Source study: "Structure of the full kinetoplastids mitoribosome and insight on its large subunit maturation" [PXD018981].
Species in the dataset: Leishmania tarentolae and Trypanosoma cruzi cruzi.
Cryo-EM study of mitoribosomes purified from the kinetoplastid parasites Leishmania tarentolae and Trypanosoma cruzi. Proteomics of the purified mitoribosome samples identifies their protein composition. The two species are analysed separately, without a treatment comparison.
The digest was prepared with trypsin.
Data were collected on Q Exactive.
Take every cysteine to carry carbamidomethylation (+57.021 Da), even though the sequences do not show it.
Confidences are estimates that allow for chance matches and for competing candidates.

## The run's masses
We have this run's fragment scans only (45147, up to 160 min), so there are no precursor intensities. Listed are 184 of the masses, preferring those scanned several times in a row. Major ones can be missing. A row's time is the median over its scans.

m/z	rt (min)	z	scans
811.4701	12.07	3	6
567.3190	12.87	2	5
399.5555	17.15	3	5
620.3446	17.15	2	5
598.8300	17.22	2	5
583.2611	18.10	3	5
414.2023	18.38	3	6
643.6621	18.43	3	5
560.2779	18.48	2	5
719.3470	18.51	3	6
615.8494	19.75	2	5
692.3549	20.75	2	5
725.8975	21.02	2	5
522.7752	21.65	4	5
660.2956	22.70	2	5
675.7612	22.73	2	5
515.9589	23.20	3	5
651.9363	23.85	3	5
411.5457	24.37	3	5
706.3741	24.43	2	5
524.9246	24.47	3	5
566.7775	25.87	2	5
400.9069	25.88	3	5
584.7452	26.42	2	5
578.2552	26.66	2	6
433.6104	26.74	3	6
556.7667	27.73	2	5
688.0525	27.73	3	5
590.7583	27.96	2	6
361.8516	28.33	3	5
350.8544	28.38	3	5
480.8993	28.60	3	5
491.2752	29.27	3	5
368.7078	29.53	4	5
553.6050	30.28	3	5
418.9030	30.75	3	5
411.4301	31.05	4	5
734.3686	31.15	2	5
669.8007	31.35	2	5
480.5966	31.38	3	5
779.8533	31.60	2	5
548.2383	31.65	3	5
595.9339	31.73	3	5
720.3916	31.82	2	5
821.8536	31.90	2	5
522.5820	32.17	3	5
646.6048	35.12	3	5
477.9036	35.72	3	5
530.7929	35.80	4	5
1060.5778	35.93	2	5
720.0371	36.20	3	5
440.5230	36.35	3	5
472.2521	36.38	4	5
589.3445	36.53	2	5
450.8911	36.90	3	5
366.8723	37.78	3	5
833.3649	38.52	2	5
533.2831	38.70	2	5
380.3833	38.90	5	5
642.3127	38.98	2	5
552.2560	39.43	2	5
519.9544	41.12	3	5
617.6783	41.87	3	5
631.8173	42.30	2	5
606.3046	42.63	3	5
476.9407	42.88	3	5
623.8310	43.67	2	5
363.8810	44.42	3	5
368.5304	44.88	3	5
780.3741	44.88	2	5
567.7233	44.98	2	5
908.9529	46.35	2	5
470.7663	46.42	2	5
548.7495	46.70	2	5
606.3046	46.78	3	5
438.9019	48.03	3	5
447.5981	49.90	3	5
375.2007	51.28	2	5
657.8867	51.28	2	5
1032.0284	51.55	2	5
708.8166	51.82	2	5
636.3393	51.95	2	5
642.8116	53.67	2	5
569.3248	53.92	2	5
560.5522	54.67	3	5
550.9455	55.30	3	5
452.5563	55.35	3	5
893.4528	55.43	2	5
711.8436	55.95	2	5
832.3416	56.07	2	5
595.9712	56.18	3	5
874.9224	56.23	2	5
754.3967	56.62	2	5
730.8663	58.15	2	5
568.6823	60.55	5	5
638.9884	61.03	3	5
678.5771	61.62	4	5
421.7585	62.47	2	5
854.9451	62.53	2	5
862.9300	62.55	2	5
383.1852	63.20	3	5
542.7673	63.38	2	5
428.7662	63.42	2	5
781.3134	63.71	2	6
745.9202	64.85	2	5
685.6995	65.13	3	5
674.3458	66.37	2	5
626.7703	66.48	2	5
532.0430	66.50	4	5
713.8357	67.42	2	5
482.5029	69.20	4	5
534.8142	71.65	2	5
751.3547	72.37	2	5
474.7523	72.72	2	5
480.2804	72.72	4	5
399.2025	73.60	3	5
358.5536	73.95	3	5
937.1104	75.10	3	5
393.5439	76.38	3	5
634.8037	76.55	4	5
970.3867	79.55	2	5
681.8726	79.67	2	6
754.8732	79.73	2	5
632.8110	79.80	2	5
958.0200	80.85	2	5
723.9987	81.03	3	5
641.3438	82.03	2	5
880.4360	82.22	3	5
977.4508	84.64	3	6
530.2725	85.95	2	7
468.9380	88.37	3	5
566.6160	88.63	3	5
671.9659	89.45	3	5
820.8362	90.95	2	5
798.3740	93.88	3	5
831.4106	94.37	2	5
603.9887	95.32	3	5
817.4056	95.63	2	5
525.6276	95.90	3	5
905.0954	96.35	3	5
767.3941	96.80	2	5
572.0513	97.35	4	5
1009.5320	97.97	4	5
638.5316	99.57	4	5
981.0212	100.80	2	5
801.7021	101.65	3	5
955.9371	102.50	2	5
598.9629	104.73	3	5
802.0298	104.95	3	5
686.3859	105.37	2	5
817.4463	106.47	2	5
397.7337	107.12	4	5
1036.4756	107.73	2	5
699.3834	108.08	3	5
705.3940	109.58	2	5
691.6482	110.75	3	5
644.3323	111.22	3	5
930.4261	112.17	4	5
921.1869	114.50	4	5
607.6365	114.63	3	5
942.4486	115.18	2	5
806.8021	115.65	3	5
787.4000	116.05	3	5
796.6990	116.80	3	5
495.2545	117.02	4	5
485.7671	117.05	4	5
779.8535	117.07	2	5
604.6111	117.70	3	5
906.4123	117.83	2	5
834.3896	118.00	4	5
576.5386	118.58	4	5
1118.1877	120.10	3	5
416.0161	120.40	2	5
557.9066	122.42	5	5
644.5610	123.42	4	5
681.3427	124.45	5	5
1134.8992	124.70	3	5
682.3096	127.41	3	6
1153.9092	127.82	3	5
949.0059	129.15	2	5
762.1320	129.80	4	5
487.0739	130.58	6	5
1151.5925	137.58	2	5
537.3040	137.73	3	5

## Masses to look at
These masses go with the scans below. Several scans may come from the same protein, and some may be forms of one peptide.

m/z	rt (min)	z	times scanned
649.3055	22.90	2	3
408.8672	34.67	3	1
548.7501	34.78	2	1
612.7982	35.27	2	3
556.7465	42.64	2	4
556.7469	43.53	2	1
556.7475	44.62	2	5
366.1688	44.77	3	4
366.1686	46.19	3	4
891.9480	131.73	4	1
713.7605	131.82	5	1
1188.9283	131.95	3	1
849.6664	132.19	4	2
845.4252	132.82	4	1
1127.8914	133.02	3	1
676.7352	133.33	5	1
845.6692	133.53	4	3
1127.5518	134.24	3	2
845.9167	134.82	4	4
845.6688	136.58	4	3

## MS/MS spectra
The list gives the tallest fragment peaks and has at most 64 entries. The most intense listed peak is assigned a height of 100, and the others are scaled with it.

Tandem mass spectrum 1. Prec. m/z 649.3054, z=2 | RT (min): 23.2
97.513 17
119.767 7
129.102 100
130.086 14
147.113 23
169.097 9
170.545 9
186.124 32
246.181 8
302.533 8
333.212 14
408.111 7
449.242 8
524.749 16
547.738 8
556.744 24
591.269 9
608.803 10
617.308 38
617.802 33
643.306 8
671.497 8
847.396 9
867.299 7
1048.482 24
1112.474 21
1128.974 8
Possible peptides: {"GKGGSMHM[Oxidation]YSVK": "likely, 75%", "GKGGSM[Oxidation]HMYSVK": "unlikely, 15%"}
Protein: Pyruvate dehydrogenase E1 component subunit alpha (C3747_2g671, O96865, Trypanosoma cruzi)
Peak labels under the best match: y1-18 at 129.102, y1-17 at 130.086, y1 at 147.113, b2-17 at 169.097, b2 at 186.124, y2 at 246.181, y3 at 333.212, y10-64^2 at 524.749, y10-18^2 at 547.738, y10^2 at 556.744, precursor-64^2 at 617.308, y5 at 643.306, y10-64 at 1048.482, y10 at 1112.474

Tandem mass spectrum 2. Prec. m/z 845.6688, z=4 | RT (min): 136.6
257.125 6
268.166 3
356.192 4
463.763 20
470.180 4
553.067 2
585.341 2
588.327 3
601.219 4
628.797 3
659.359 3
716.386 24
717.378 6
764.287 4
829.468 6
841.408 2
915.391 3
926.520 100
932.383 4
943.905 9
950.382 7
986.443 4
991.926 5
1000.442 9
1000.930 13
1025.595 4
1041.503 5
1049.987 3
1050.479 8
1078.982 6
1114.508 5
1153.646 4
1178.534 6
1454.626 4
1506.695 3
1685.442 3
Possible peptides: {"GGSMHMYSVKN[Deamidated]NFFGGNGIVGAQVPIGAGLGWR": "unlikely, 35%", "GGSMHMYSVKNN[Deamidated]FFGGNGIVGAQVPIGAGLGWR": "unlikely, 35%", "GGSMHMYSVKNNFFGGN[Deamidated]GIVGAQVPIGAGLGWR": "unlikely, 25%"}
Protein: Pyruvate dehydrogenase E1 component subunit alpha (C3747_2g671, O96865, Trypanosoma cruzi)
Peak labels under the best match: int GAQ at 257.125, int PIG at 268.166, int VGAQ at 356.192, y9^2 at 463.763, b5 at 470.180, y5 at 588.327, b6 at 601.219, y6 at 659.359, y7 at 716.386, b7 at 764.287, y8 at 829.468, precursor-17^4 at 841.408, b17^2 at 915.391, y9 at 926.520, b9-18 at 932.383, b18^2 at 943.905, b9 at 950.382, b19-17^2 at 991.926, b19^2 at 1000.442, y10 at 1025.595, b20^2 at 1049.987, y11 at 1153.646, b13 at 1454.626

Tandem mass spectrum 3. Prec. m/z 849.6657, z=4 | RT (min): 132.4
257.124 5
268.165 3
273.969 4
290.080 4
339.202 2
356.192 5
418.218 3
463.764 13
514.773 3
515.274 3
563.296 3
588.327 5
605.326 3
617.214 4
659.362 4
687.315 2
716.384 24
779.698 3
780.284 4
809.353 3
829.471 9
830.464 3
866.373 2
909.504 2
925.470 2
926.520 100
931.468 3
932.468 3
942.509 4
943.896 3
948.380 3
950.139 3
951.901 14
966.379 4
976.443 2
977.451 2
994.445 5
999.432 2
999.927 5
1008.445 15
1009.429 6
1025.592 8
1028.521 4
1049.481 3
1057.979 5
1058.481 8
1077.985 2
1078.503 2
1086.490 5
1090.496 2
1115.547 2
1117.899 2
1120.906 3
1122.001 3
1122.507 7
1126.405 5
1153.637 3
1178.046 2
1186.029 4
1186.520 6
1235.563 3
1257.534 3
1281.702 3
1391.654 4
Possible peptides: {"GGSM[Oxidation]HMYSVKN[Deamidated]NFFGGNGIVGAQVPIGAGLGWR": "unlikely, 30%", "GGSMHM[Oxidation]YSVKN[Deamidated]NFFGGNGIVGAQVPIGAGLGWR": "unlikely, 25%", "GGSMHM[Oxidation]YSVKNN[Deamidated]FFGGNGIVGAQVPIGAGLGWR": "unlikely, 25%", "GGSMHM[Oxidation]YSVKNNFFGGN[Deamidated]GIVGAQVPIGAGLGWR": "unlikely, 15%"}
Protein: Pyruvate dehydrogenase E1 component subunit alpha (C3747_2g671, O96865, Trypanosoma cruzi)
Peak labels under the best match: int GAQ at 257.124, int PIG at 268.165, int PIGA at 339.202, int VGAQ at 356.192, y3 at 418.218, y9^2 at 463.764, y5 at 588.327, b6 at 617.214, y6 at 659.362, y7 at 716.384, b7 at 780.284, b14^2 at 809.353, y8 at 829.471, b16^2 at 866.373, y9-17 at 909.504, y9 at 926.520, b9-18 at 948.380, b18^2 at 951.901, b9 at 966.379, b19-18^2 at 999.432, b19-17^2 at 999.927, b19^2 at 1008.445, y10 at 1025.592, b20-17^2 at 1049.481, b20^2 at 1057.979, b20^2 13C at 1058.481, b21-17^2 at 1077.985, b21^2 at 1086.490, b22^2 at 1122.001, b22^2 13C at 1122.507, y11 at 1153.637, b23^2 at 1186.029, b24^2 at 1235.563, y13 at 1281.702

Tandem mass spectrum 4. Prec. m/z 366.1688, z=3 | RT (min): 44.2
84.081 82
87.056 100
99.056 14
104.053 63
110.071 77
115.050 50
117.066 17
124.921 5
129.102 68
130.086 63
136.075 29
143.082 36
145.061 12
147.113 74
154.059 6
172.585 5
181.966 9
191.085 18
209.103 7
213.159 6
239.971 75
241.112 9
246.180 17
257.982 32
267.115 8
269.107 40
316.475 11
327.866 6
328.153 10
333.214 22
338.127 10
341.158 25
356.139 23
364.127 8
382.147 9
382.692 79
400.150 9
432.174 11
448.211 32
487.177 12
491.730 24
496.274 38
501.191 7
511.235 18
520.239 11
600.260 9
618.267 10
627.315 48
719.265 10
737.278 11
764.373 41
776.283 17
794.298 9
Possible peptides: {"GGSMHMYSVK": "confident, 99%"}
Protein: Pyruvate dehydrogenase E1 component subunit alpha (C3747_2g671, O96865, Trypanosoma cruzi)
Peak labels: immonium K-17 at 84.081, a2 at 87.056, immonium M at 104.053, immonium H at 110.071, b2 at 115.050, int GS-28 at 117.066, y1-18 at 129.102, y1-17 at 130.086, immonium Y at 136.075, int GS at 145.061, y1 at 147.113, int MH-28 at 241.112, y2 at 246.180, int MH at 269.107, y8^3 at 328.153, y3 at 333.214, int SMH-18 at 338.127, int SMH at 356.139, y6^2 at 382.692, int MHM at 400.150, int HMY at 432.174, y7^2 at 448.211, int SMHM at 487.177, y8^2 at 491.730, y4 at 496.274, y9-18^2 at 511.235, y9^2 at 520.239, y5 at 627.315, y6 at 764.373

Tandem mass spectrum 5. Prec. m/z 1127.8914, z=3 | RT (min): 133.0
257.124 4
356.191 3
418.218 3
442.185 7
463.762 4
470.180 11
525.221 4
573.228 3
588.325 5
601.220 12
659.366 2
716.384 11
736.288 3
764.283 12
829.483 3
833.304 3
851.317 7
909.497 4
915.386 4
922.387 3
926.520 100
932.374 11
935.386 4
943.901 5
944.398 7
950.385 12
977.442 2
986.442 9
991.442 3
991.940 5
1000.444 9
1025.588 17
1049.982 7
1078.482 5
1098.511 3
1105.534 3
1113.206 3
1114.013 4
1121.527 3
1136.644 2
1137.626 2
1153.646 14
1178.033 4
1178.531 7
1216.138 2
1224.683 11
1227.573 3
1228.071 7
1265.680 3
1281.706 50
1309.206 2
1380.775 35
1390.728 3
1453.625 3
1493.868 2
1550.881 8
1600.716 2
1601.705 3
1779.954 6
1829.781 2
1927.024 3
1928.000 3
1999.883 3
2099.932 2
Possible peptides: {"GGSMHMYSVKNNFFGGN[Deamidated]GIVGAQVPIGAGLGWR via the M+2 peak": "probable, 90%"}
Protein: Pyruvate dehydrogenase E1 component subunit alpha (C3747_2g671, O96865, Trypanosoma cruzi)
Peak labels: int GAQ at 257.124, int VGAQ at 356.191, y3 at 418.218, a5 at 442.185, y9^2 at 463.762, b5 at 470.180, a6 at 573.228, y5 at 588.325, b6 at 601.220, y6 at 659.366, y7 at 716.384, a7 at 736.288, b7 at 764.283, b8-18 at 833.304, b8 at 851.317, y9-17 at 909.497, b17^2 at 915.386, a9 at 922.387, y9 at 926.520, b9-18 at 932.374, b18-17^2 at 935.386, b18^2 at 943.901, b18^2 13C at 944.398, b9 at 950.385, b19-18^2 at 991.442, b19-17^2 at 991.940, b19^2 at 1000.444, y10 at 1025.588, b20^2 at 1049.982, b10 at 1078.482, b22^2 at 1114.013, y11 at 1153.646, b23^2 at 1178.033, b23^2 13C at 1178.531, y12 at 1224.683, b24^2 at 1227.573, b24^2 13C at 1228.071, y13 at 1281.706, y14 at 1380.775, b13 at 1453.625, y15 at 1493.868, y16 at 1550.881, b14 at 1600.716, y19 at 1779.954, b17 at 1829.781, y20 at 1927.024, b19 at 1999.883

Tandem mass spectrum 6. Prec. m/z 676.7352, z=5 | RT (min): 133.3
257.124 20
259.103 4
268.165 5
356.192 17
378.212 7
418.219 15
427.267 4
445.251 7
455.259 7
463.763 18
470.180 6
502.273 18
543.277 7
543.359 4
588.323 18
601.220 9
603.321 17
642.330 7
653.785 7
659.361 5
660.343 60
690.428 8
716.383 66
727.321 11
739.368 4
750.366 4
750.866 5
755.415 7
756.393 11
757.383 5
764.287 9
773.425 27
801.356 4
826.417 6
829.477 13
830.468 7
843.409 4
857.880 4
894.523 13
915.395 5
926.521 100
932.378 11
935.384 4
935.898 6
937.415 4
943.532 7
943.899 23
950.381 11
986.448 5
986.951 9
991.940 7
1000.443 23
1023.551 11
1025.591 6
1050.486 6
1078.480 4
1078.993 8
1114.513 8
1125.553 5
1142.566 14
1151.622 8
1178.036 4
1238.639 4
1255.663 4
Possible peptides: {"GGSMHMYSVKNNFFGGN[Deamidated]GIVGAQVPIGAGLGWR": "probable, 95%"}
Protein: Pyruvate dehydrogenase E1 component subunit alpha (C3747_2g671, O96865, Trypanosoma cruzi)
Peak labels: int GAQ at 257.124, int PIG at 268.165, int VGAQ at 356.192, y3 at 418.219, y9^2 at 463.763, b5 at 470.180, y5 at 588.323, b6 at 601.220, y6-17 at 642.330, b12^2 at 653.785, y6 at 659.361, y7 at 716.383, b13^2 at 727.321, b7 at 764.287, y8 at 829.477, b16^2 at 857.880, b17^2 at 915.395, y9 at 926.521, b9-18 at 932.378, b18-17^2 at 935.384, b18^2 at 943.899, b9 at 950.381, b19-17^2 at 991.940, b19^2 at 1000.443, y10 at 1025.591, a10 at 1050.486, b10 at 1078.480, b23^2 at 1178.036

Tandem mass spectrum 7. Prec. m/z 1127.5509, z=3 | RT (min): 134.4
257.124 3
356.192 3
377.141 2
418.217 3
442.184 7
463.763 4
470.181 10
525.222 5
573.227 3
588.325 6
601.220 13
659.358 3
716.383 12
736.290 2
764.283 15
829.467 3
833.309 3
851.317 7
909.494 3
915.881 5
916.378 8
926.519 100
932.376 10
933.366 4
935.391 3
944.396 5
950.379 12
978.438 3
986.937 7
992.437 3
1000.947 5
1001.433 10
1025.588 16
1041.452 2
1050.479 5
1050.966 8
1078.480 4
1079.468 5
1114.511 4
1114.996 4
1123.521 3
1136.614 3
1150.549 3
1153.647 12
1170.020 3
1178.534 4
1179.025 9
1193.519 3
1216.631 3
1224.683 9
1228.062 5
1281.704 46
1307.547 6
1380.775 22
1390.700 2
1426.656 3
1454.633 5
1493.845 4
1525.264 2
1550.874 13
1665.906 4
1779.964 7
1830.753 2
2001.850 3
Possible peptides: {"GGSMHMYSVKN[Deamidated]NFFGGNGIVGAQVPIGAGLGWR via the M+1 peak": "unlikely, 35%", "GGSMHMYSVKNNFFGGN[Deamidated]GIVGAQVPIGAGLGWR via the M+1 peak": "unlikely, 30%", "GGSMHMYSVKNN[Deamidated]FFGGNGIVGAQVPIGAGLGWR via the M+1 peak": "unlikely, 20%"}
Protein: Pyruvate dehydrogenase E1 component subunit alpha (C3747_2g671, O96865, Trypanosoma cruzi)
Peak labels under the best match: int GAQ at 257.124, int VGAQ at 356.192, y3 at 418.217, a5 at 442.184, y9^2 at 463.763, b5 at 470.181, a6 at 573.227, y5 at 588.325, b6 at 601.220, y6 at 659.358, y7 at 716.383, a7 at 736.290, b7 at 764.283, y8 at 829.467, b8-18 at 833.309, b8 at 851.317, y9-17 at 909.494, y9 at 926.519, b9-18 at 932.376, b18-17^2 at 935.391, b9 at 950.379, y10 at 1025.588, a10 at 1050.479, b10 at 1078.480, y11-17 at 1136.614, y11 at 1153.647, y12 at 1224.683, y13 at 1281.704, b12 at 1307.547, y14 at 1380.775, y15 at 1493.845, y16 at 1550.874

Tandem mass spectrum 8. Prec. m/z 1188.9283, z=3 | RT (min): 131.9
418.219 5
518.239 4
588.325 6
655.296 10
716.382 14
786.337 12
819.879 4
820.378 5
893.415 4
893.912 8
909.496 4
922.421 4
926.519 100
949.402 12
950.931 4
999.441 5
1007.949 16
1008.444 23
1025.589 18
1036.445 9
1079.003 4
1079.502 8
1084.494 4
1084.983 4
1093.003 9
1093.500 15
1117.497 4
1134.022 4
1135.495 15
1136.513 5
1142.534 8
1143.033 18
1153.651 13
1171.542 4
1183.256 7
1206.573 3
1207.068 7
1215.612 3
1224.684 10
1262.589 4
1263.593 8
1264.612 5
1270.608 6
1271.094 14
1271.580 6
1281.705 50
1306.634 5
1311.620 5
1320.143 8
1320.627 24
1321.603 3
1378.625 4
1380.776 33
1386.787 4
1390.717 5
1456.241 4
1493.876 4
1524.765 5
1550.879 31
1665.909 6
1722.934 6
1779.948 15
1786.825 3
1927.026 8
Compared with scan 6, the neutral mass is about 185.12 Da heavier. The peaks in common include scan 6's y3, y5, y7, y9 and y10. Moved by the same mass: scan 6's b5 to 655.296 (b7 here), b6 to 786.337 (b8 here), b7 to 949.402 (b9 here), b9 to 1135.495 (b11 here), b10 to 1263.593 (b12 here).
Possible peptides: {"GKGGSMHMYSVKNNFFGGN[Deamidated]GIVGAQVPIGAGLGWR": "probable, 95%"}
Protein: Pyruvate dehydrogenase E1 component subunit alpha (C3747_2g671, O96865, Trypanosoma cruzi)
Peak labels: y3 at 418.219, b6 at 518.239, y5 at 588.325, b7 at 655.296, y7 at 716.382, b8 at 786.337, b15^2 at 819.879, b15^2 13C at 820.378, b16^2 at 893.415, b16^2 13C at 893.912, y9-17 at 909.496, y9 at 926.519, b9 at 949.402, b19-17^2 at 999.441, b19^2 at 1007.949, b19^2 13C at 1008.444, y10 at 1025.589, b21-17^2 at 1084.494, b21^2 at 1093.003, b21^2 13C at 1093.500, b11-18 at 1117.497, b22-17^2 at 1134.022, b11 at 1135.495, b22^2 at 1142.534, b22^2 13C at 1143.033, y11 at 1153.651, precursor-17^3 at 1183.256, b24^2 at 1206.573, b24^2 13C at 1207.068, y12 at 1224.684, b12 at 1263.593, y13 at 1281.705, b26-17^2 at 1311.620, y14 at 1380.776, y16 at 1550.879, y17 at 1665.909, y18 at 1722.934, y19 at 1779.948, y20 at 1927.026

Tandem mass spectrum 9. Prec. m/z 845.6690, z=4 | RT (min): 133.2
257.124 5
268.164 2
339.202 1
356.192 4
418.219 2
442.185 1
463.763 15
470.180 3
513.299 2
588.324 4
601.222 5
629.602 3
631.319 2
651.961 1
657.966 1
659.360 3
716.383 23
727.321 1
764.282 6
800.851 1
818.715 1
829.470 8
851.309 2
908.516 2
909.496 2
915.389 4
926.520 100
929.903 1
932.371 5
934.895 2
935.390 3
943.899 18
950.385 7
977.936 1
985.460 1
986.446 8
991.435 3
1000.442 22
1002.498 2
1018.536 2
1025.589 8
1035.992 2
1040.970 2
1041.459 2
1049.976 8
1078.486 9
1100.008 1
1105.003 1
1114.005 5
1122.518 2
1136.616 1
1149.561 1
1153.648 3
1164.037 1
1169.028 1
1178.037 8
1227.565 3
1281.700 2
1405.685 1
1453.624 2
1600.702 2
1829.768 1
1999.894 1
Same neutral mass as scan 6, in a different charge state and at about the same time. The peaks in common include that scan's y3, y5, y6, y7, y8, y9, y9^2 and y10.
Possible peptides: {"GGSMHMYSVKNNFFGGN[Deamidated]GIVGAQVPIGAGLGWR": "probable, 95%"}
Protein: Pyruvate dehydrogenase E1 component subunit alpha (C3747_2g671, O96865, Trypanosoma cruzi)
Peak labels: int GAQ at 257.124, int PIG at 268.164, int PIGA at 339.202, int VGAQ at 356.192, y3 at 418.219, a5 at 442.185, y9^2 at 463.763, b5 at 470.180, y10^2 at 513.299, y5 at 588.324, b6 at 601.222, b18^3 at 629.602, y6 at 659.360, y7 at 716.383, b13^2 at 727.321, b7 at 764.282, b14^2 at 800.851, b24^3 at 818.715, y8 at 829.470, b8 at 851.309, y9-17 at 909.496, b17^2 at 915.389, y9 at 926.520, b9-18 at 932.371, b18-18^2 at 934.895, b18-17^2 at 935.390, b18^2 at 943.899, b9 at 950.385, b19-18^2 at 991.435, b19^2 at 1000.442, y10 at 1025.589, b20-18^2 at 1040.970, b20-17^2 at 1041.459, b20^2 at 1049.976, b10 at 1078.486, b22-18^2 at 1105.003, b22^2 at 1114.005, y11-17 at 1136.616, y11 at 1153.648, b23-18^2 at 1169.028, b23^2 at 1178.037, b24^2 at 1227.565, y13 at 1281.700, b13 at 1453.624, b14 at 1600.702, b17 at 1829.768

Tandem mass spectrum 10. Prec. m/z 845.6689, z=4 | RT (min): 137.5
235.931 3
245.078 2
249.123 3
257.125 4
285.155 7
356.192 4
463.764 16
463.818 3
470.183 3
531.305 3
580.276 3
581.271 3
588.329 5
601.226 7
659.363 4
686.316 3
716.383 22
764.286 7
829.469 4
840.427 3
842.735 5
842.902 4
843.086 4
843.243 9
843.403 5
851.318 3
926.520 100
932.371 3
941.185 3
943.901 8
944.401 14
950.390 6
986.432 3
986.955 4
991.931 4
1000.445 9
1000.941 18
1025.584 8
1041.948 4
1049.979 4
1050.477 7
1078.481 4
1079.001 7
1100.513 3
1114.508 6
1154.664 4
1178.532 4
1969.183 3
The same precursor as scan 9, but 4 min later. The peaks in common include that scan's b20^2, y5, y6, y7, y8, y9, y9^2 and y10.
Possible peptides: {"GGSMHMYSVKNNFFGGN[Deamidated]GIVGAQVPIGAGLGWR": "likely, 65%", "GGSMHMYSVKNN[Deamidated]FFGGNGIVGAQVPIGAGLGWR": "unlikely, 15%", "GGSMHMYSVKN[Deamidated]NFFGGNGIVGAQVPIGAGLGWR": "unlikely, 15%"}
Protein: Pyruvate dehydrogenase E1 component subunit alpha (C3747_2g671, O96865, Trypanosoma cruzi)
Peak labels under the best match: int GAQ at 257.125, int VGAQ at 356.192, y9^2 at 463.764, b5 at 470.183, y4 at 531.305, y5 at 588.329, b6 at 601.226, y6 at 659.363, y7 at 716.383, b7 at 764.286, y8 at 829.469, b8 at 851.318, y9 at 926.520, b9-18 at 932.371, b18^2 at 943.901, b18^2 13C at 944.401, b9 at 950.390, b19-17^2 at 991.931, b19^2 at 1000.445, b19^2 13C at 1000.941, y10 at 1025.584, b20^2 at 1049.979, b20^2 13C at 1050.477, b10 at 1078.481

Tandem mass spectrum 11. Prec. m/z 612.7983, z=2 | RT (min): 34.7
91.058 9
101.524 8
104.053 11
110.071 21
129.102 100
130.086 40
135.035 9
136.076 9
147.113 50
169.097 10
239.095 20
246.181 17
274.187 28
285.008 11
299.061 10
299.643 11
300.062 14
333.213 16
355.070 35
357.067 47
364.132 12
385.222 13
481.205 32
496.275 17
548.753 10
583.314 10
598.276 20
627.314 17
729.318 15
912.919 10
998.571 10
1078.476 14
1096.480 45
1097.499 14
Compared with scan 4, this peptide measures about 128.10 Da heavier. The peaks in common include that scan's y1, y2, y3, y4 and y5.
Possible peptides: {"KGGSMHMYSVK": "confident, 99%"}
Protein: Pyruvate dehydrogenase E1 component subunit alpha (C3747_2g671, O96865, Trypanosoma cruzi)
Peak labels: immonium M at 104.053, immonium H at 110.071, y1-18 at 129.102, y1-17 at 130.086, immonium Y at 136.076, y1 at 147.113, b2-17 at 169.097, y2 at 246.181, b6^2 at 299.643, y3 at 333.213, b9-18^2 at 481.205, y4 at 496.275, y10^2 at 548.753, b6 at 598.276, y5 at 627.314, b7 at 729.318, b10 at 1078.476, y10 at 1096.480

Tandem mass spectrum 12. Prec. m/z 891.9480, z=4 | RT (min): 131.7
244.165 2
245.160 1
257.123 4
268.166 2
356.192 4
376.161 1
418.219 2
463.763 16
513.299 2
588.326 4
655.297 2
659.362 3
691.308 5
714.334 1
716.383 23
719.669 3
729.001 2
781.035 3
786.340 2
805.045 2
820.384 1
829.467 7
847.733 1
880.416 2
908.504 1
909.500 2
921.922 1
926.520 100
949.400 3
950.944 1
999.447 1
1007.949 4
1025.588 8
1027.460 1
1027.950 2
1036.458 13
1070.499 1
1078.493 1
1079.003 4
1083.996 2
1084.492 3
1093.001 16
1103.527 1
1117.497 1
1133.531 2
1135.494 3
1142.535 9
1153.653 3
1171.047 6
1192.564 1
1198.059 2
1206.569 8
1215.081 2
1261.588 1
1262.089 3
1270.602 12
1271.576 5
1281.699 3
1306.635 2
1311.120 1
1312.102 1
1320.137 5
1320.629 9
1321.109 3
The same neutral mass as scan 8, at another charge and at about the same time. Shared peaks include scan 8's b24^2, y3, y5, y7, y9, y10, y11 and y13.
Possible peptides: {"GKGGSMHMYSVKNNFFGGN[Deamidated]GIVGAQVPIGAGLGWR": "likely, 75%", "GKGGSMHMYSVKN[Deamidated]NFFGGNGIVGAQVPIGAGLGWR": "unlikely, 10%", "GKGGSMHMYSVKNN[Deamidated]FFGGNGIVGAQVPIGAGLGWR": "unlikely, 5%"}
Protein: Pyruvate dehydrogenase E1 component subunit alpha (C3747_2g671, O96865, Trypanosoma cruzi)
Peak labels under the best match: int GAQ at 257.123, int PIG at 268.166, int VGAQ at 356.192, int NNF at 376.161, y3 at 418.219, y9^2 at 463.763, y10^2 at 513.299, y5 at 588.326, b7 at 655.297, y6 at 659.362, b20^3 at 691.308, y7 at 716.383, b21^3 at 729.001, b23^3 at 781.035, b8 at 786.340, y8 at 829.467, b26^3 at 880.416, y9-17 at 909.500, b17^2 at 921.922, y9 at 926.520, b9 at 949.400, b19^2 at 1007.949, y10 at 1025.588, b20-18^2 at 1027.460, b20-17^2 at 1027.950, b20^2 at 1036.458, b21-18^2 at 1083.996, b21-17^2 at 1084.492, b21^2 at 1093.001, b11-18 at 1117.497, b22-18^2 at 1133.531, b11 at 1135.494, b22^2 at 1142.535, y11 at 1153.653, b23^2 at 1171.047, b24-17^2 at 1198.059, b24^2 at 1206.569, b25-18^2 at 1261.588, b25-17^2 at 1262.089, b25^2 at 1270.602, y13 at 1281.699, b26-18^2 at 1311.120, b26^2 at 1320.137, b26^2 13C at 1320.629

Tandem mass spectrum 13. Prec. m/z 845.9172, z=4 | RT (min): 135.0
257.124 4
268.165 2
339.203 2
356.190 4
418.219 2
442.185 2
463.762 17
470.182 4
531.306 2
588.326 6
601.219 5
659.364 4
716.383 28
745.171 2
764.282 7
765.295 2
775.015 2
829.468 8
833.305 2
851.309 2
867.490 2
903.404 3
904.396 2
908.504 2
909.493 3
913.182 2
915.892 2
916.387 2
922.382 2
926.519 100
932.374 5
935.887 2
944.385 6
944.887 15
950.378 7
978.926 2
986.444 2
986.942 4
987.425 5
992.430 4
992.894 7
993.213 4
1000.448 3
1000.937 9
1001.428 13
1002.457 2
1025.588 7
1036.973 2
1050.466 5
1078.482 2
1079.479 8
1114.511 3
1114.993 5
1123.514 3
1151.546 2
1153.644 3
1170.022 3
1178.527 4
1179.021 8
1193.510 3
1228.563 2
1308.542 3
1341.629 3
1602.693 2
Possible peptides: {"GGSMHMYSVKN[Deamidated]NFFGGNGIVGAQVPIGAGLGWR via the M+1 peak": "possible, 45%", "GGSMHMYSVKNNFFGGN[Deamidated]GIVGAQVPIGAGLGWR via the M+1 peak": "unlikely, 35%", "GGSMHMYSVKNN[Deamidated]FFGGNGIVGAQVPIGAGLGWR via the M+1 peak": "unlikely, 5%"}
Protein: Pyruvate dehydrogenase E1 component subunit alpha (C3747_2g671, O96865, Trypanosoma cruzi)
Peak labels under the best match: int GAQ at 257.124, int PIG at 268.165, int PIGA at 339.203, int VGAQ at 356.190, y3 at 418.219, a5 at 442.185, y9^2 at 463.762, b5 at 470.182, y4 at 531.306, y5 at 588.326, b6 at 601.219, y6 at 659.364, y7 at 716.383, b7 at 764.282, y8 at 829.468, b8-18 at 833.305, b8 at 851.309, y9-17 at 909.493, y9 at 926.519, b9-18 at 932.374, b9 at 950.378, b19^2 at 1000.448, y10 at 1025.588, b10 at 1078.482, b10 13C at 1079.479, y11 at 1153.644, b11 at 1193.510

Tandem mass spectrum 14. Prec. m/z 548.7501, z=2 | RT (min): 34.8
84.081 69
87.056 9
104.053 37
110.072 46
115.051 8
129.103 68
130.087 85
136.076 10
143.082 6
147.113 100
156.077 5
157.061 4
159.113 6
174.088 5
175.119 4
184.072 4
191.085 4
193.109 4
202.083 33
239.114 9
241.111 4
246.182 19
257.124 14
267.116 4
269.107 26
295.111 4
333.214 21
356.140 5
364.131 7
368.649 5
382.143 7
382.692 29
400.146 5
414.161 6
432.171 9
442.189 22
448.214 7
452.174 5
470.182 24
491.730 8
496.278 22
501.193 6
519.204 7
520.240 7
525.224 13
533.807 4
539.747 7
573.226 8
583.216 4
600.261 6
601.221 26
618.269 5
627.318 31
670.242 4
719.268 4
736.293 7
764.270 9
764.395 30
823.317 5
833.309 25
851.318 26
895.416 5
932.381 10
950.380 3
The same neutral mass as scan 4, at another charge, but 9 min earlier. Recurring here: that scan's y2, y3, y4, y5, y6^2, y7^2, y8^2 and y9^2.
Possible peptides: {"GGSMHMYSVK": "confident, 99%"}
Protein: Pyruvate dehydrogenase E1 component subunit alpha (C3747_2g671, O96865, Trypanosoma cruzi)
Peak labels: immonium K-17 at 84.081, a2 at 87.056, immonium M at 104.053, immonium H at 110.072, b2 at 115.051, y1-18 at 129.103, y1-17 at 130.087, immonium Y at 136.076, y1 at 147.113, a3 at 174.088, b3-18 at 184.072, b3 at 202.083, int MH-28 at 241.111, y2 at 246.182, int MY-28 at 267.116, int MH at 269.107, int MY at 295.111, y3 at 333.214, int SMH at 356.140, int MYS-18 at 364.131, int MYS at 382.143, y6^2 at 382.692, int MHM at 400.146, int HMY at 432.171, a5 at 442.189, y7^2 at 448.214, b5-18 at 452.174, b5 at 470.182, y8^2 at 491.730, y4 at 496.278, int HMYS at 519.204, y9^2 at 520.240, precursor-18^2 at 539.747, a6 at 573.226, b6-18 at 583.216, b6 at 601.221, y5 at 627.318, b8-18 at 833.309, b8 at 851.318, y7 at 895.416, b9-18 at 932.381, b9 at 950.380

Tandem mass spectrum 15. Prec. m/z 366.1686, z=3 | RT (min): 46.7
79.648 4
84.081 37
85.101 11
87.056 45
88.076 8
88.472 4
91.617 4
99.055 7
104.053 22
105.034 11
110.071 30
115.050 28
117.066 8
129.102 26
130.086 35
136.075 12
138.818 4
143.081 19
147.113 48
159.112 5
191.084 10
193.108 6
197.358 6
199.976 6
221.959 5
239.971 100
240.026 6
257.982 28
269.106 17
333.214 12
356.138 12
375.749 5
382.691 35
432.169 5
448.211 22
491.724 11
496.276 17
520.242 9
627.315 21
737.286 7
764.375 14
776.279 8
The same precursor as scan 4, but 2 min later. The peaks in common include that scan's y3, y4, y5, y6, y6^2, y7^2, y8^2 and y9^2.
Possible peptides: {"GGSMHMYSVK": "confident, 99%"}
Protein: Pyruvate dehydrogenase E1 component subunit alpha (C3747_2g671, O96865, Trypanosoma cruzi)
Peak labels: immonium K-17 at 84.081, a2 at 87.056, immonium M at 104.053, immonium H at 110.071, b2 at 115.050, y1-18 at 129.102, y1-17 at 130.086, immonium Y at 136.075, y1 at 147.113, int MH at 269.106, y3 at 333.214, int SMH at 356.138, y6^2 at 382.691, int HMY at 432.169, y7^2 at 448.211, y8^2 at 491.724, y4 at 496.276, y9^2 at 520.242, y5 at 627.315, y6 at 764.375

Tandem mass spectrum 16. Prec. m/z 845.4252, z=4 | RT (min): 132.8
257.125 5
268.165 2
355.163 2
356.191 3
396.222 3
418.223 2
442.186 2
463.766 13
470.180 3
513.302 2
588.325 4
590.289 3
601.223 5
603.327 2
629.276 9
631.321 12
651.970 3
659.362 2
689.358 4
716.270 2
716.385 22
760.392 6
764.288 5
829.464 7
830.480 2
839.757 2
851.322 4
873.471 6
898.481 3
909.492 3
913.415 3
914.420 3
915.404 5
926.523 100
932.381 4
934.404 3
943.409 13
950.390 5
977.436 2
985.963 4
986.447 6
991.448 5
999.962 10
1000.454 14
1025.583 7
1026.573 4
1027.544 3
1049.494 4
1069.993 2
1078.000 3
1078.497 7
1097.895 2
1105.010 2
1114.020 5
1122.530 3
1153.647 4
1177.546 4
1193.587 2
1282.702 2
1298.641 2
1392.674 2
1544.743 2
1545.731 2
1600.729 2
Compared with scan 6, the neutral mass is about 0.97 Da lighter. The peaks in common include scan 6's y3, y5, y6, y7, y8, y9, y9^2 and y10. Moved by the same mass, divided by the ion's charge: that scan's b18^2 to 943.409, b19^2 to 999.962, b23^2 to 1177.546.
Possible peptides: {"GGSMHMYSVKNNFFGGNGIVGAQVPIGAGLGWR": "confident, 99%"}
Protein: Pyruvate dehydrogenase E1 component subunit alpha (C3747_2g671, O96865, Trypanosoma cruzi)
Peak labels: int GAQ at 257.125, int PIG at 268.165, int AQVP at 396.222, y3 at 418.223, a5 at 442.186, y9^2 at 463.766, b5 at 470.180, y10^2 at 513.302, y5 at 588.325, b6 at 601.223, b18^3 at 629.276, y6 at 659.362, y7 at 716.385, b7 at 764.288, y8 at 829.464, b8 at 851.322, y9-17 at 909.492, y9 at 926.523, b9-18 at 932.381, b18-18^2 at 934.404, b18^2 at 943.409, b9 at 950.390, b19-17^2 at 991.448, b19^2 at 999.962, y10 at 1025.583, b20^2 at 1049.494, b21^2 at 1078.000, b10 at 1078.497, b22-17^2 at 1105.010, y11 at 1153.647, b23^2 at 1177.546, b14 at 1600.729

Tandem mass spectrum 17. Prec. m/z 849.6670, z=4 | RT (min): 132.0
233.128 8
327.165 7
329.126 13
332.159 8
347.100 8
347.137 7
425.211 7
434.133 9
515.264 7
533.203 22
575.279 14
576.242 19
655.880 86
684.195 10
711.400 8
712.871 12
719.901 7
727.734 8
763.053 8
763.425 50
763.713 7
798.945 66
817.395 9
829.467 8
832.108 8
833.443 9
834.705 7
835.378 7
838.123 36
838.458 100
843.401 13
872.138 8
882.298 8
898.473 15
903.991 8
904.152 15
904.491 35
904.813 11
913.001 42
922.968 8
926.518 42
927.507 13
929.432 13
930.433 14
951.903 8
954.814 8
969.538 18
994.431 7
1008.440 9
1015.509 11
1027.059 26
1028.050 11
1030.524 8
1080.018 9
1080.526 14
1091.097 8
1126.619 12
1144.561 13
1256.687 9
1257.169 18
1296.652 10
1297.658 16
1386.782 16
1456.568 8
Possible peptides: {"GGSMHM[Oxidation]YSVKNNFFGGN[Deamidated]GIVGAQVPIGAGLGWR": "unlikely, 25%", "GGSM[Oxidation]HMYSVKNNFFGGN[Deamidated]GIVGAQVPIGAGLGWR": "unlikely, 10%", "other": "likely, 65%"}
Protein: Pyruvate dehydrogenase E1 component subunit alpha (C3747_2g671, O96865, Trypanosoma cruzi), if the peptide is right
Peak labels under the best match: y8 at 829.467, y9 at 926.518, b18^2 at 951.903, b19^2 at 1008.440

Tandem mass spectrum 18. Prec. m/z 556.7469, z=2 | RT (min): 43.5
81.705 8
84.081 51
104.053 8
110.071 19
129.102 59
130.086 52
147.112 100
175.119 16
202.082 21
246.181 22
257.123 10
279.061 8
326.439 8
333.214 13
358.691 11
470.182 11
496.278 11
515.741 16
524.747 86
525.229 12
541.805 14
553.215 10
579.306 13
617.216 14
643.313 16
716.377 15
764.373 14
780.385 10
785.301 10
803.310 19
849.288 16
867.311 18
Compared with scan 14, the neutral mass is about 15.99 Da heavier. Recurring here: scan 14's b3, b5, y1, y2, y3 and y4. Shifted by that mass: that scan's b6 to 617.216, b8 to 867.311, y5 to 643.313.
Possible peptides: {"GGSMHM[Oxidation]YSVK": "probable, 90%", "GGSM[Oxidation]HMYSVK": "unlikely, 5%"}
Protein: Pyruvate dehydrogenase E1 component subunit alpha (C3747_2g671, O96865, Trypanosoma cruzi)
Peak labels under the best match: immonium K-17 at 84.081, immonium M at 104.053, immonium H at 110.071, y1-18 at 129.102, y1-17 at 130.086, y1 at 147.112, b3 at 202.082, y2 at 246.181, y3 at 333.214, b5 at 470.182, y4 at 496.278, precursor-64^2 at 524.747, b6-64 at 553.215, b6 at 617.216, y5 at 643.313, y6-64 at 716.377, b8-64 at 803.310, b8 at 867.311

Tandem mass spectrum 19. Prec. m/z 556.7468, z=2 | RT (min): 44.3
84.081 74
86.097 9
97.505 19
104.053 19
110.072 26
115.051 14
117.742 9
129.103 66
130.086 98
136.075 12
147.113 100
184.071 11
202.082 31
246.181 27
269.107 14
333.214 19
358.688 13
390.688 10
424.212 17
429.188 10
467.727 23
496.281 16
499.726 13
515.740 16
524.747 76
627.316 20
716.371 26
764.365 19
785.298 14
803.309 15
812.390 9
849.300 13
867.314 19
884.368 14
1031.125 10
The same precursor as scan 18. A modification may sit on another residue here, which would move the fragments between the two sites. Shared peaks include that scan's b3, b8, y1, y2, y3 and y4.
Possible peptides: {"GGSM[Oxidation]HMYSVK": "probable, 90%", "GGSMHM[Oxidation]YSVK": "unlikely, 5%"}
Protein: Pyruvate dehydrogenase E1 component subunit alpha (C3747_2g671, O96865, Trypanosoma cruzi)
Peak labels under the best match: immonium K-17 at 84.081, immonium M at 104.053, immonium H at 110.072, b2 at 115.051, y1-18 at 129.103, y1-17 at 130.086, immonium Y at 136.075, y1 at 147.113, b3-18 at 184.071, b3 at 202.082, y2 at 246.181, int HM at 269.107, y3 at 333.214, y8-64^2 at 467.727, y4 at 496.281, y8^2 at 499.726, precursor-64^2 at 524.747, y5 at 627.316, b8-18 at 849.300, b8 at 867.314

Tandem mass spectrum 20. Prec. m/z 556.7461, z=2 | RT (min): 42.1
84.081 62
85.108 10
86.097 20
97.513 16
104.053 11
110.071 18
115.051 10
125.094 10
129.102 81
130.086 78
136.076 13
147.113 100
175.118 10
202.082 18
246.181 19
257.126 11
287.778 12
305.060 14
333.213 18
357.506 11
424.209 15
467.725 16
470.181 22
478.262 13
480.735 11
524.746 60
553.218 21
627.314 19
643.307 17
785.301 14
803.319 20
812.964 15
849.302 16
Same precursor as scan 19, but 2 min earlier. A modification may sit on another residue here, which would move the fragments between the two sites. Recurring here: that scan's b2, b3, y1, y2 and y3.
Possible peptides: {"GGSMHM[Oxidation]YSVK": "likely, 80%", "GGSM[Oxidation]HMYSVK": "unlikely, 15%"}
Protein: Pyruvate dehydrogenase E1 component subunit alpha (C3747_2g671, O96865, Trypanosoma cruzi)
Peak labels under the best match: immonium K-17 at 84.081, immonium M at 104.053, immonium H at 110.071, b2 at 115.051, y1-18 at 129.102, y1-17 at 130.086, immonium Y at 136.076, y1 at 147.113, b3 at 202.082, y2 at 246.181, y3 at 333.213, b5 at 470.181, y4-18 at 478.262, precursor-64^2 at 524.746, b6-64 at 553.218, y5 at 643.307, b8-64 at 803.319, b8-18 at 849.302

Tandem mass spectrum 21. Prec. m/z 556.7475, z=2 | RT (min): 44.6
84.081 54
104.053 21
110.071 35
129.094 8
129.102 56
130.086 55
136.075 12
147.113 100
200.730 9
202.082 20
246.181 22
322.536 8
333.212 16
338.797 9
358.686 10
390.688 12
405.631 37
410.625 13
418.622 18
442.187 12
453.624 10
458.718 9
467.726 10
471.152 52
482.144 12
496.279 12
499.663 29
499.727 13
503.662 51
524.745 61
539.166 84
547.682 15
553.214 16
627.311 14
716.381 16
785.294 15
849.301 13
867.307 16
The same precursor as scan 18. A modification may sit on another residue here, which would move the fragments between the two sites. The peaks in common include scan 18's b3, b8, y1, y2, y3 and y4.
Possible peptides: {"GGSM[Oxidation]HMYSVK": "possible, 50%", "GGSMHM[Oxidation]YSVK": "possible, 45%"}
Protein: Pyruvate dehydrogenase E1 component subunit alpha (C3747_2g671, O96865, Trypanosoma cruzi)
Peak labels under the best match: immonium K-17 at 84.081, immonium M at 104.053, immonium H at 110.071, y1-18 at 129.102, y1-17 at 130.086, immonium Y at 136.075, y1 at 147.113, b3 at 202.082, y2 at 246.181, y3 at 333.212, y8-64^2 at 467.726, y4 at 496.279, y8^2 at 499.727, precursor-64^2 at 524.745, b6-64 at 553.214, y5 at 627.311, b8-18 at 849.301, b8 at 867.307

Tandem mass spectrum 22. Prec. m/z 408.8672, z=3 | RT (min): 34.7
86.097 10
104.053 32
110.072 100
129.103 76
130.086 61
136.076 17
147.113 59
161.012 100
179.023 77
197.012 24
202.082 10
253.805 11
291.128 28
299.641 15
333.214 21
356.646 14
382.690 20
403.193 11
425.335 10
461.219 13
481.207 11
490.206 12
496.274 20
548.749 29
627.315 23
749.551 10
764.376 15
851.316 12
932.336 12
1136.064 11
Same neutral mass as scan 11, in a different charge state and at about the same time. Recurring here: scan 11's b6^2, y1, y3, y4, y5 and y10^2.
Possible peptides: {"KGGSMHMYSVK": "confident, 99%"}
Protein: Pyruvate dehydrogenase E1 component subunit alpha (C3747_2g671, O96865, Trypanosoma cruzi)
Peak labels: immonium M at 104.053, immonium H at 110.072, y1-18 at 129.103, y1-17 at 130.086, immonium Y at 136.076, y1 at 147.113, int GGS at 202.082, b6-17^2 at 291.128, b6^2 at 299.641, y3 at 333.214, b7-17^2 at 356.646, y6^2 at 382.690, precursor-17^3 at 403.193, b5 at 461.219, b9-18^2 at 481.207, b9^2 at 490.206, y4 at 496.274, y10^2 at 548.749, y5 at 627.315, y6 at 764.376

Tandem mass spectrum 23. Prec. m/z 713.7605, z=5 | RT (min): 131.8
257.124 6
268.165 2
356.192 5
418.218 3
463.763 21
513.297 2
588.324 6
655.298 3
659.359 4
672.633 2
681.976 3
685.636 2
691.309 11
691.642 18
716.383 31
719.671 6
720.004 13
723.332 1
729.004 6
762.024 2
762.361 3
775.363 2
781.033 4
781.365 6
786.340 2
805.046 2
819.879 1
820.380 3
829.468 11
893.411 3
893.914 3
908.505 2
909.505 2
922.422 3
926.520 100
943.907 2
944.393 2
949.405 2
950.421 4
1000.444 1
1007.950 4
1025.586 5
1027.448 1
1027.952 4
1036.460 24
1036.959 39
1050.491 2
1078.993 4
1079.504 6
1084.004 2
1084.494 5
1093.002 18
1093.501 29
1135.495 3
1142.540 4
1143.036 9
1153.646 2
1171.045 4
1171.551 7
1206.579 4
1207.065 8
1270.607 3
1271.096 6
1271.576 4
Same neutral mass as scan 8, in a different charge state and at about the same time. Recurring here: that scan's b21^2, b22^2, y3, y5, y7, y9, y10 and y11.
Possible peptides: {"GKGGSMHMYSVKNNFFGGN[Deamidated]GIVGAQVPIGAGLGWR": "likely, 80%", "GKGGSMHMYSVKN[Deamidated]NFFGGNGIVGAQVPIGAGLGWR": "unlikely, 5%", "other": "unlikely, 15%"}
Protein: Pyruvate dehydrogenase E1 component subunit alpha (C3747_2g671, O96865, Trypanosoma cruzi)
Peak labels under the best match: int GAQ at 257.124, int PIG at 268.165, int VGAQ at 356.192, y3 at 418.218, y9^2 at 463.763, y10^2 at 513.297, y5 at 588.324, b7 at 655.298, y6 at 659.359, b20^3 at 691.309, b20^3 13C at 691.642, y7 at 716.383, b21^3 at 729.004, b22^3 at 762.024, b22^3 13C at 762.361, b23^3 at 781.033, b23^3 13C at 781.365, b8 at 786.340, b15^2 at 819.879, b15^2 13C at 820.380, y8 at 829.468, b16^2 at 893.411, b16^2 13C at 893.914, y9 at 926.520, b9 at 949.405, b19^2 at 1007.950, y10 at 1025.586, b20-18^2 at 1027.448, b20-17^2 at 1027.952, b20^2 at 1036.460, b20^2 13C at 1036.959, b21-18^2 at 1084.004, b21-17^2 at 1084.494, b21^2 at 1093.002, b21^2 13C at 1093.501, b11 at 1135.495, b22^2 at 1142.540, b22^2 13C at 1143.036, y11 at 1153.646, b23^2 at 1171.045, b23^2 13C at 1171.551, b25^2 at 1270.607

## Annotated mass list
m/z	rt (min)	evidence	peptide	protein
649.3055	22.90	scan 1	GKGGSMHM[Oxidation]YSVK (site uncertain)	Pyruvate dehydrogenase E1 component subunit alpha (O96865)
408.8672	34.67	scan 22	KGGSMHMYSVK	Pyruvate dehydrogenase E1 component subunit alpha (O96865)
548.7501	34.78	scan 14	GGSMHMYSVK	Pyruvate dehydrogenase E1 component subunit alpha (O96865)
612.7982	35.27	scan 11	KGGSMHMYSVK	Pyruvate dehydrogenase E1 component subunit alpha (O96865)
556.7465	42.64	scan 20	GGSMHM[Oxidation]YSVK (site uncertain)	Pyruvate dehydrogenase E1 component subunit alpha (O96865)
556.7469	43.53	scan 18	GGSMHM[Oxidation]YSVK (site uncertain)	Pyruvate dehydrogenase E1 component subunit alpha (O96865)
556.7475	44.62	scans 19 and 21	GGSM[Oxidation]HMYSVK (site uncertain)	Pyruvate dehydrogenase E1 component subunit alpha (O96865)
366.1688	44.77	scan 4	GGSMHMYSVK	Pyruvate dehydrogenase E1 component subunit alpha (O96865)
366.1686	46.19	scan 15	GGSMHMYSVK	Pyruvate dehydrogenase E1 component subunit alpha (O96865)
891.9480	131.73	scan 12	GKGGSMHMYSVKNNFFGGN[Deamidated]GIVGAQVPIGAGLGWR (site uncertain)	Pyruvate dehydrogenase E1 component subunit alpha (O96865)
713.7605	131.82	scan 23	GKGGSMHMYSVKNNFFGGN[Deamidated]GIVGAQVPIGAGLGWR (site uncertain)	Pyruvate dehydrogenase E1 component subunit alpha (O96865)
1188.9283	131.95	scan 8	GKGGSMHMYSVKNNFFGGN[Deamidated]GIVGAQVPIGAGLGWR	Pyruvate dehydrogenase E1 component subunit alpha (O96865)
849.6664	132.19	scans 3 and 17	GGSM[Oxidation]HMYSVKN[Deamidated]NFFGGNGIVGAQVPIGAGLGWR (site uncertain)	Pyruvate dehydrogenase E1 component subunit alpha (O96865)
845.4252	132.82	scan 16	GGSMHMYSVKNNFFGGNGIVGAQVPIGAGLGWR	Pyruvate dehydrogenase E1 component subunit alpha (O96865)
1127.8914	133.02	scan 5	GGSMHMYSVKNNFFGGN[Deamidated]GIVGAQVPIGAGLGWR via the M+2 peak	Pyruvate dehydrogenase E1 component subunit alpha (O96865)
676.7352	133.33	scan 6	GGSMHMYSVKNNFFGGN[Deamidated]GIVGAQVPIGAGLGWR	Pyruvate dehydrogenase E1 component subunit alpha (O96865)
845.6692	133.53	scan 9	GGSMHMYSVKNNFFGGN[Deamidated]GIVGAQVPIGAGLGWR	Pyruvate dehydrogenase E1 component subunit alpha (O96865)
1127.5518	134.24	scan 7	GGSMHMYSVKN[Deamidated]NFFGGNGIVGAQVPIGAGLGWR via the M+1 peak (uncertain)	Pyruvate dehydrogenase E1 component subunit alpha (O96865)
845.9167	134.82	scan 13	GGSMHMYSVKN[Deamidated]NFFGGNGIVGAQVPIGAGLGWR via the M+1 peak (uncertain)	Pyruvate dehydrogenase E1 component subunit alpha (O96865)
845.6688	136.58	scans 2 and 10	GGSMHMYSVKNNFFGGN[Deamidated]GIVGAQVPIGAGLGWR (site uncertain)	Pyruvate dehydrogenase E1 component subunit alpha (O96865)

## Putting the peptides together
- Scans 1, 2, 3, 4, 5, 6, 7, 8, 9, 10, 11, 12, 13, 14, 15, 16, 18, 19, 20, 21, 22 and 23: 5 peptides of Pyruvate dehydrogenase E1 component subunit alpha (C3747_2g671, O96865, Trypanosoma cruzi). These scans cover residues 134-168 of its 378 residues. Scan 17 may belong here too.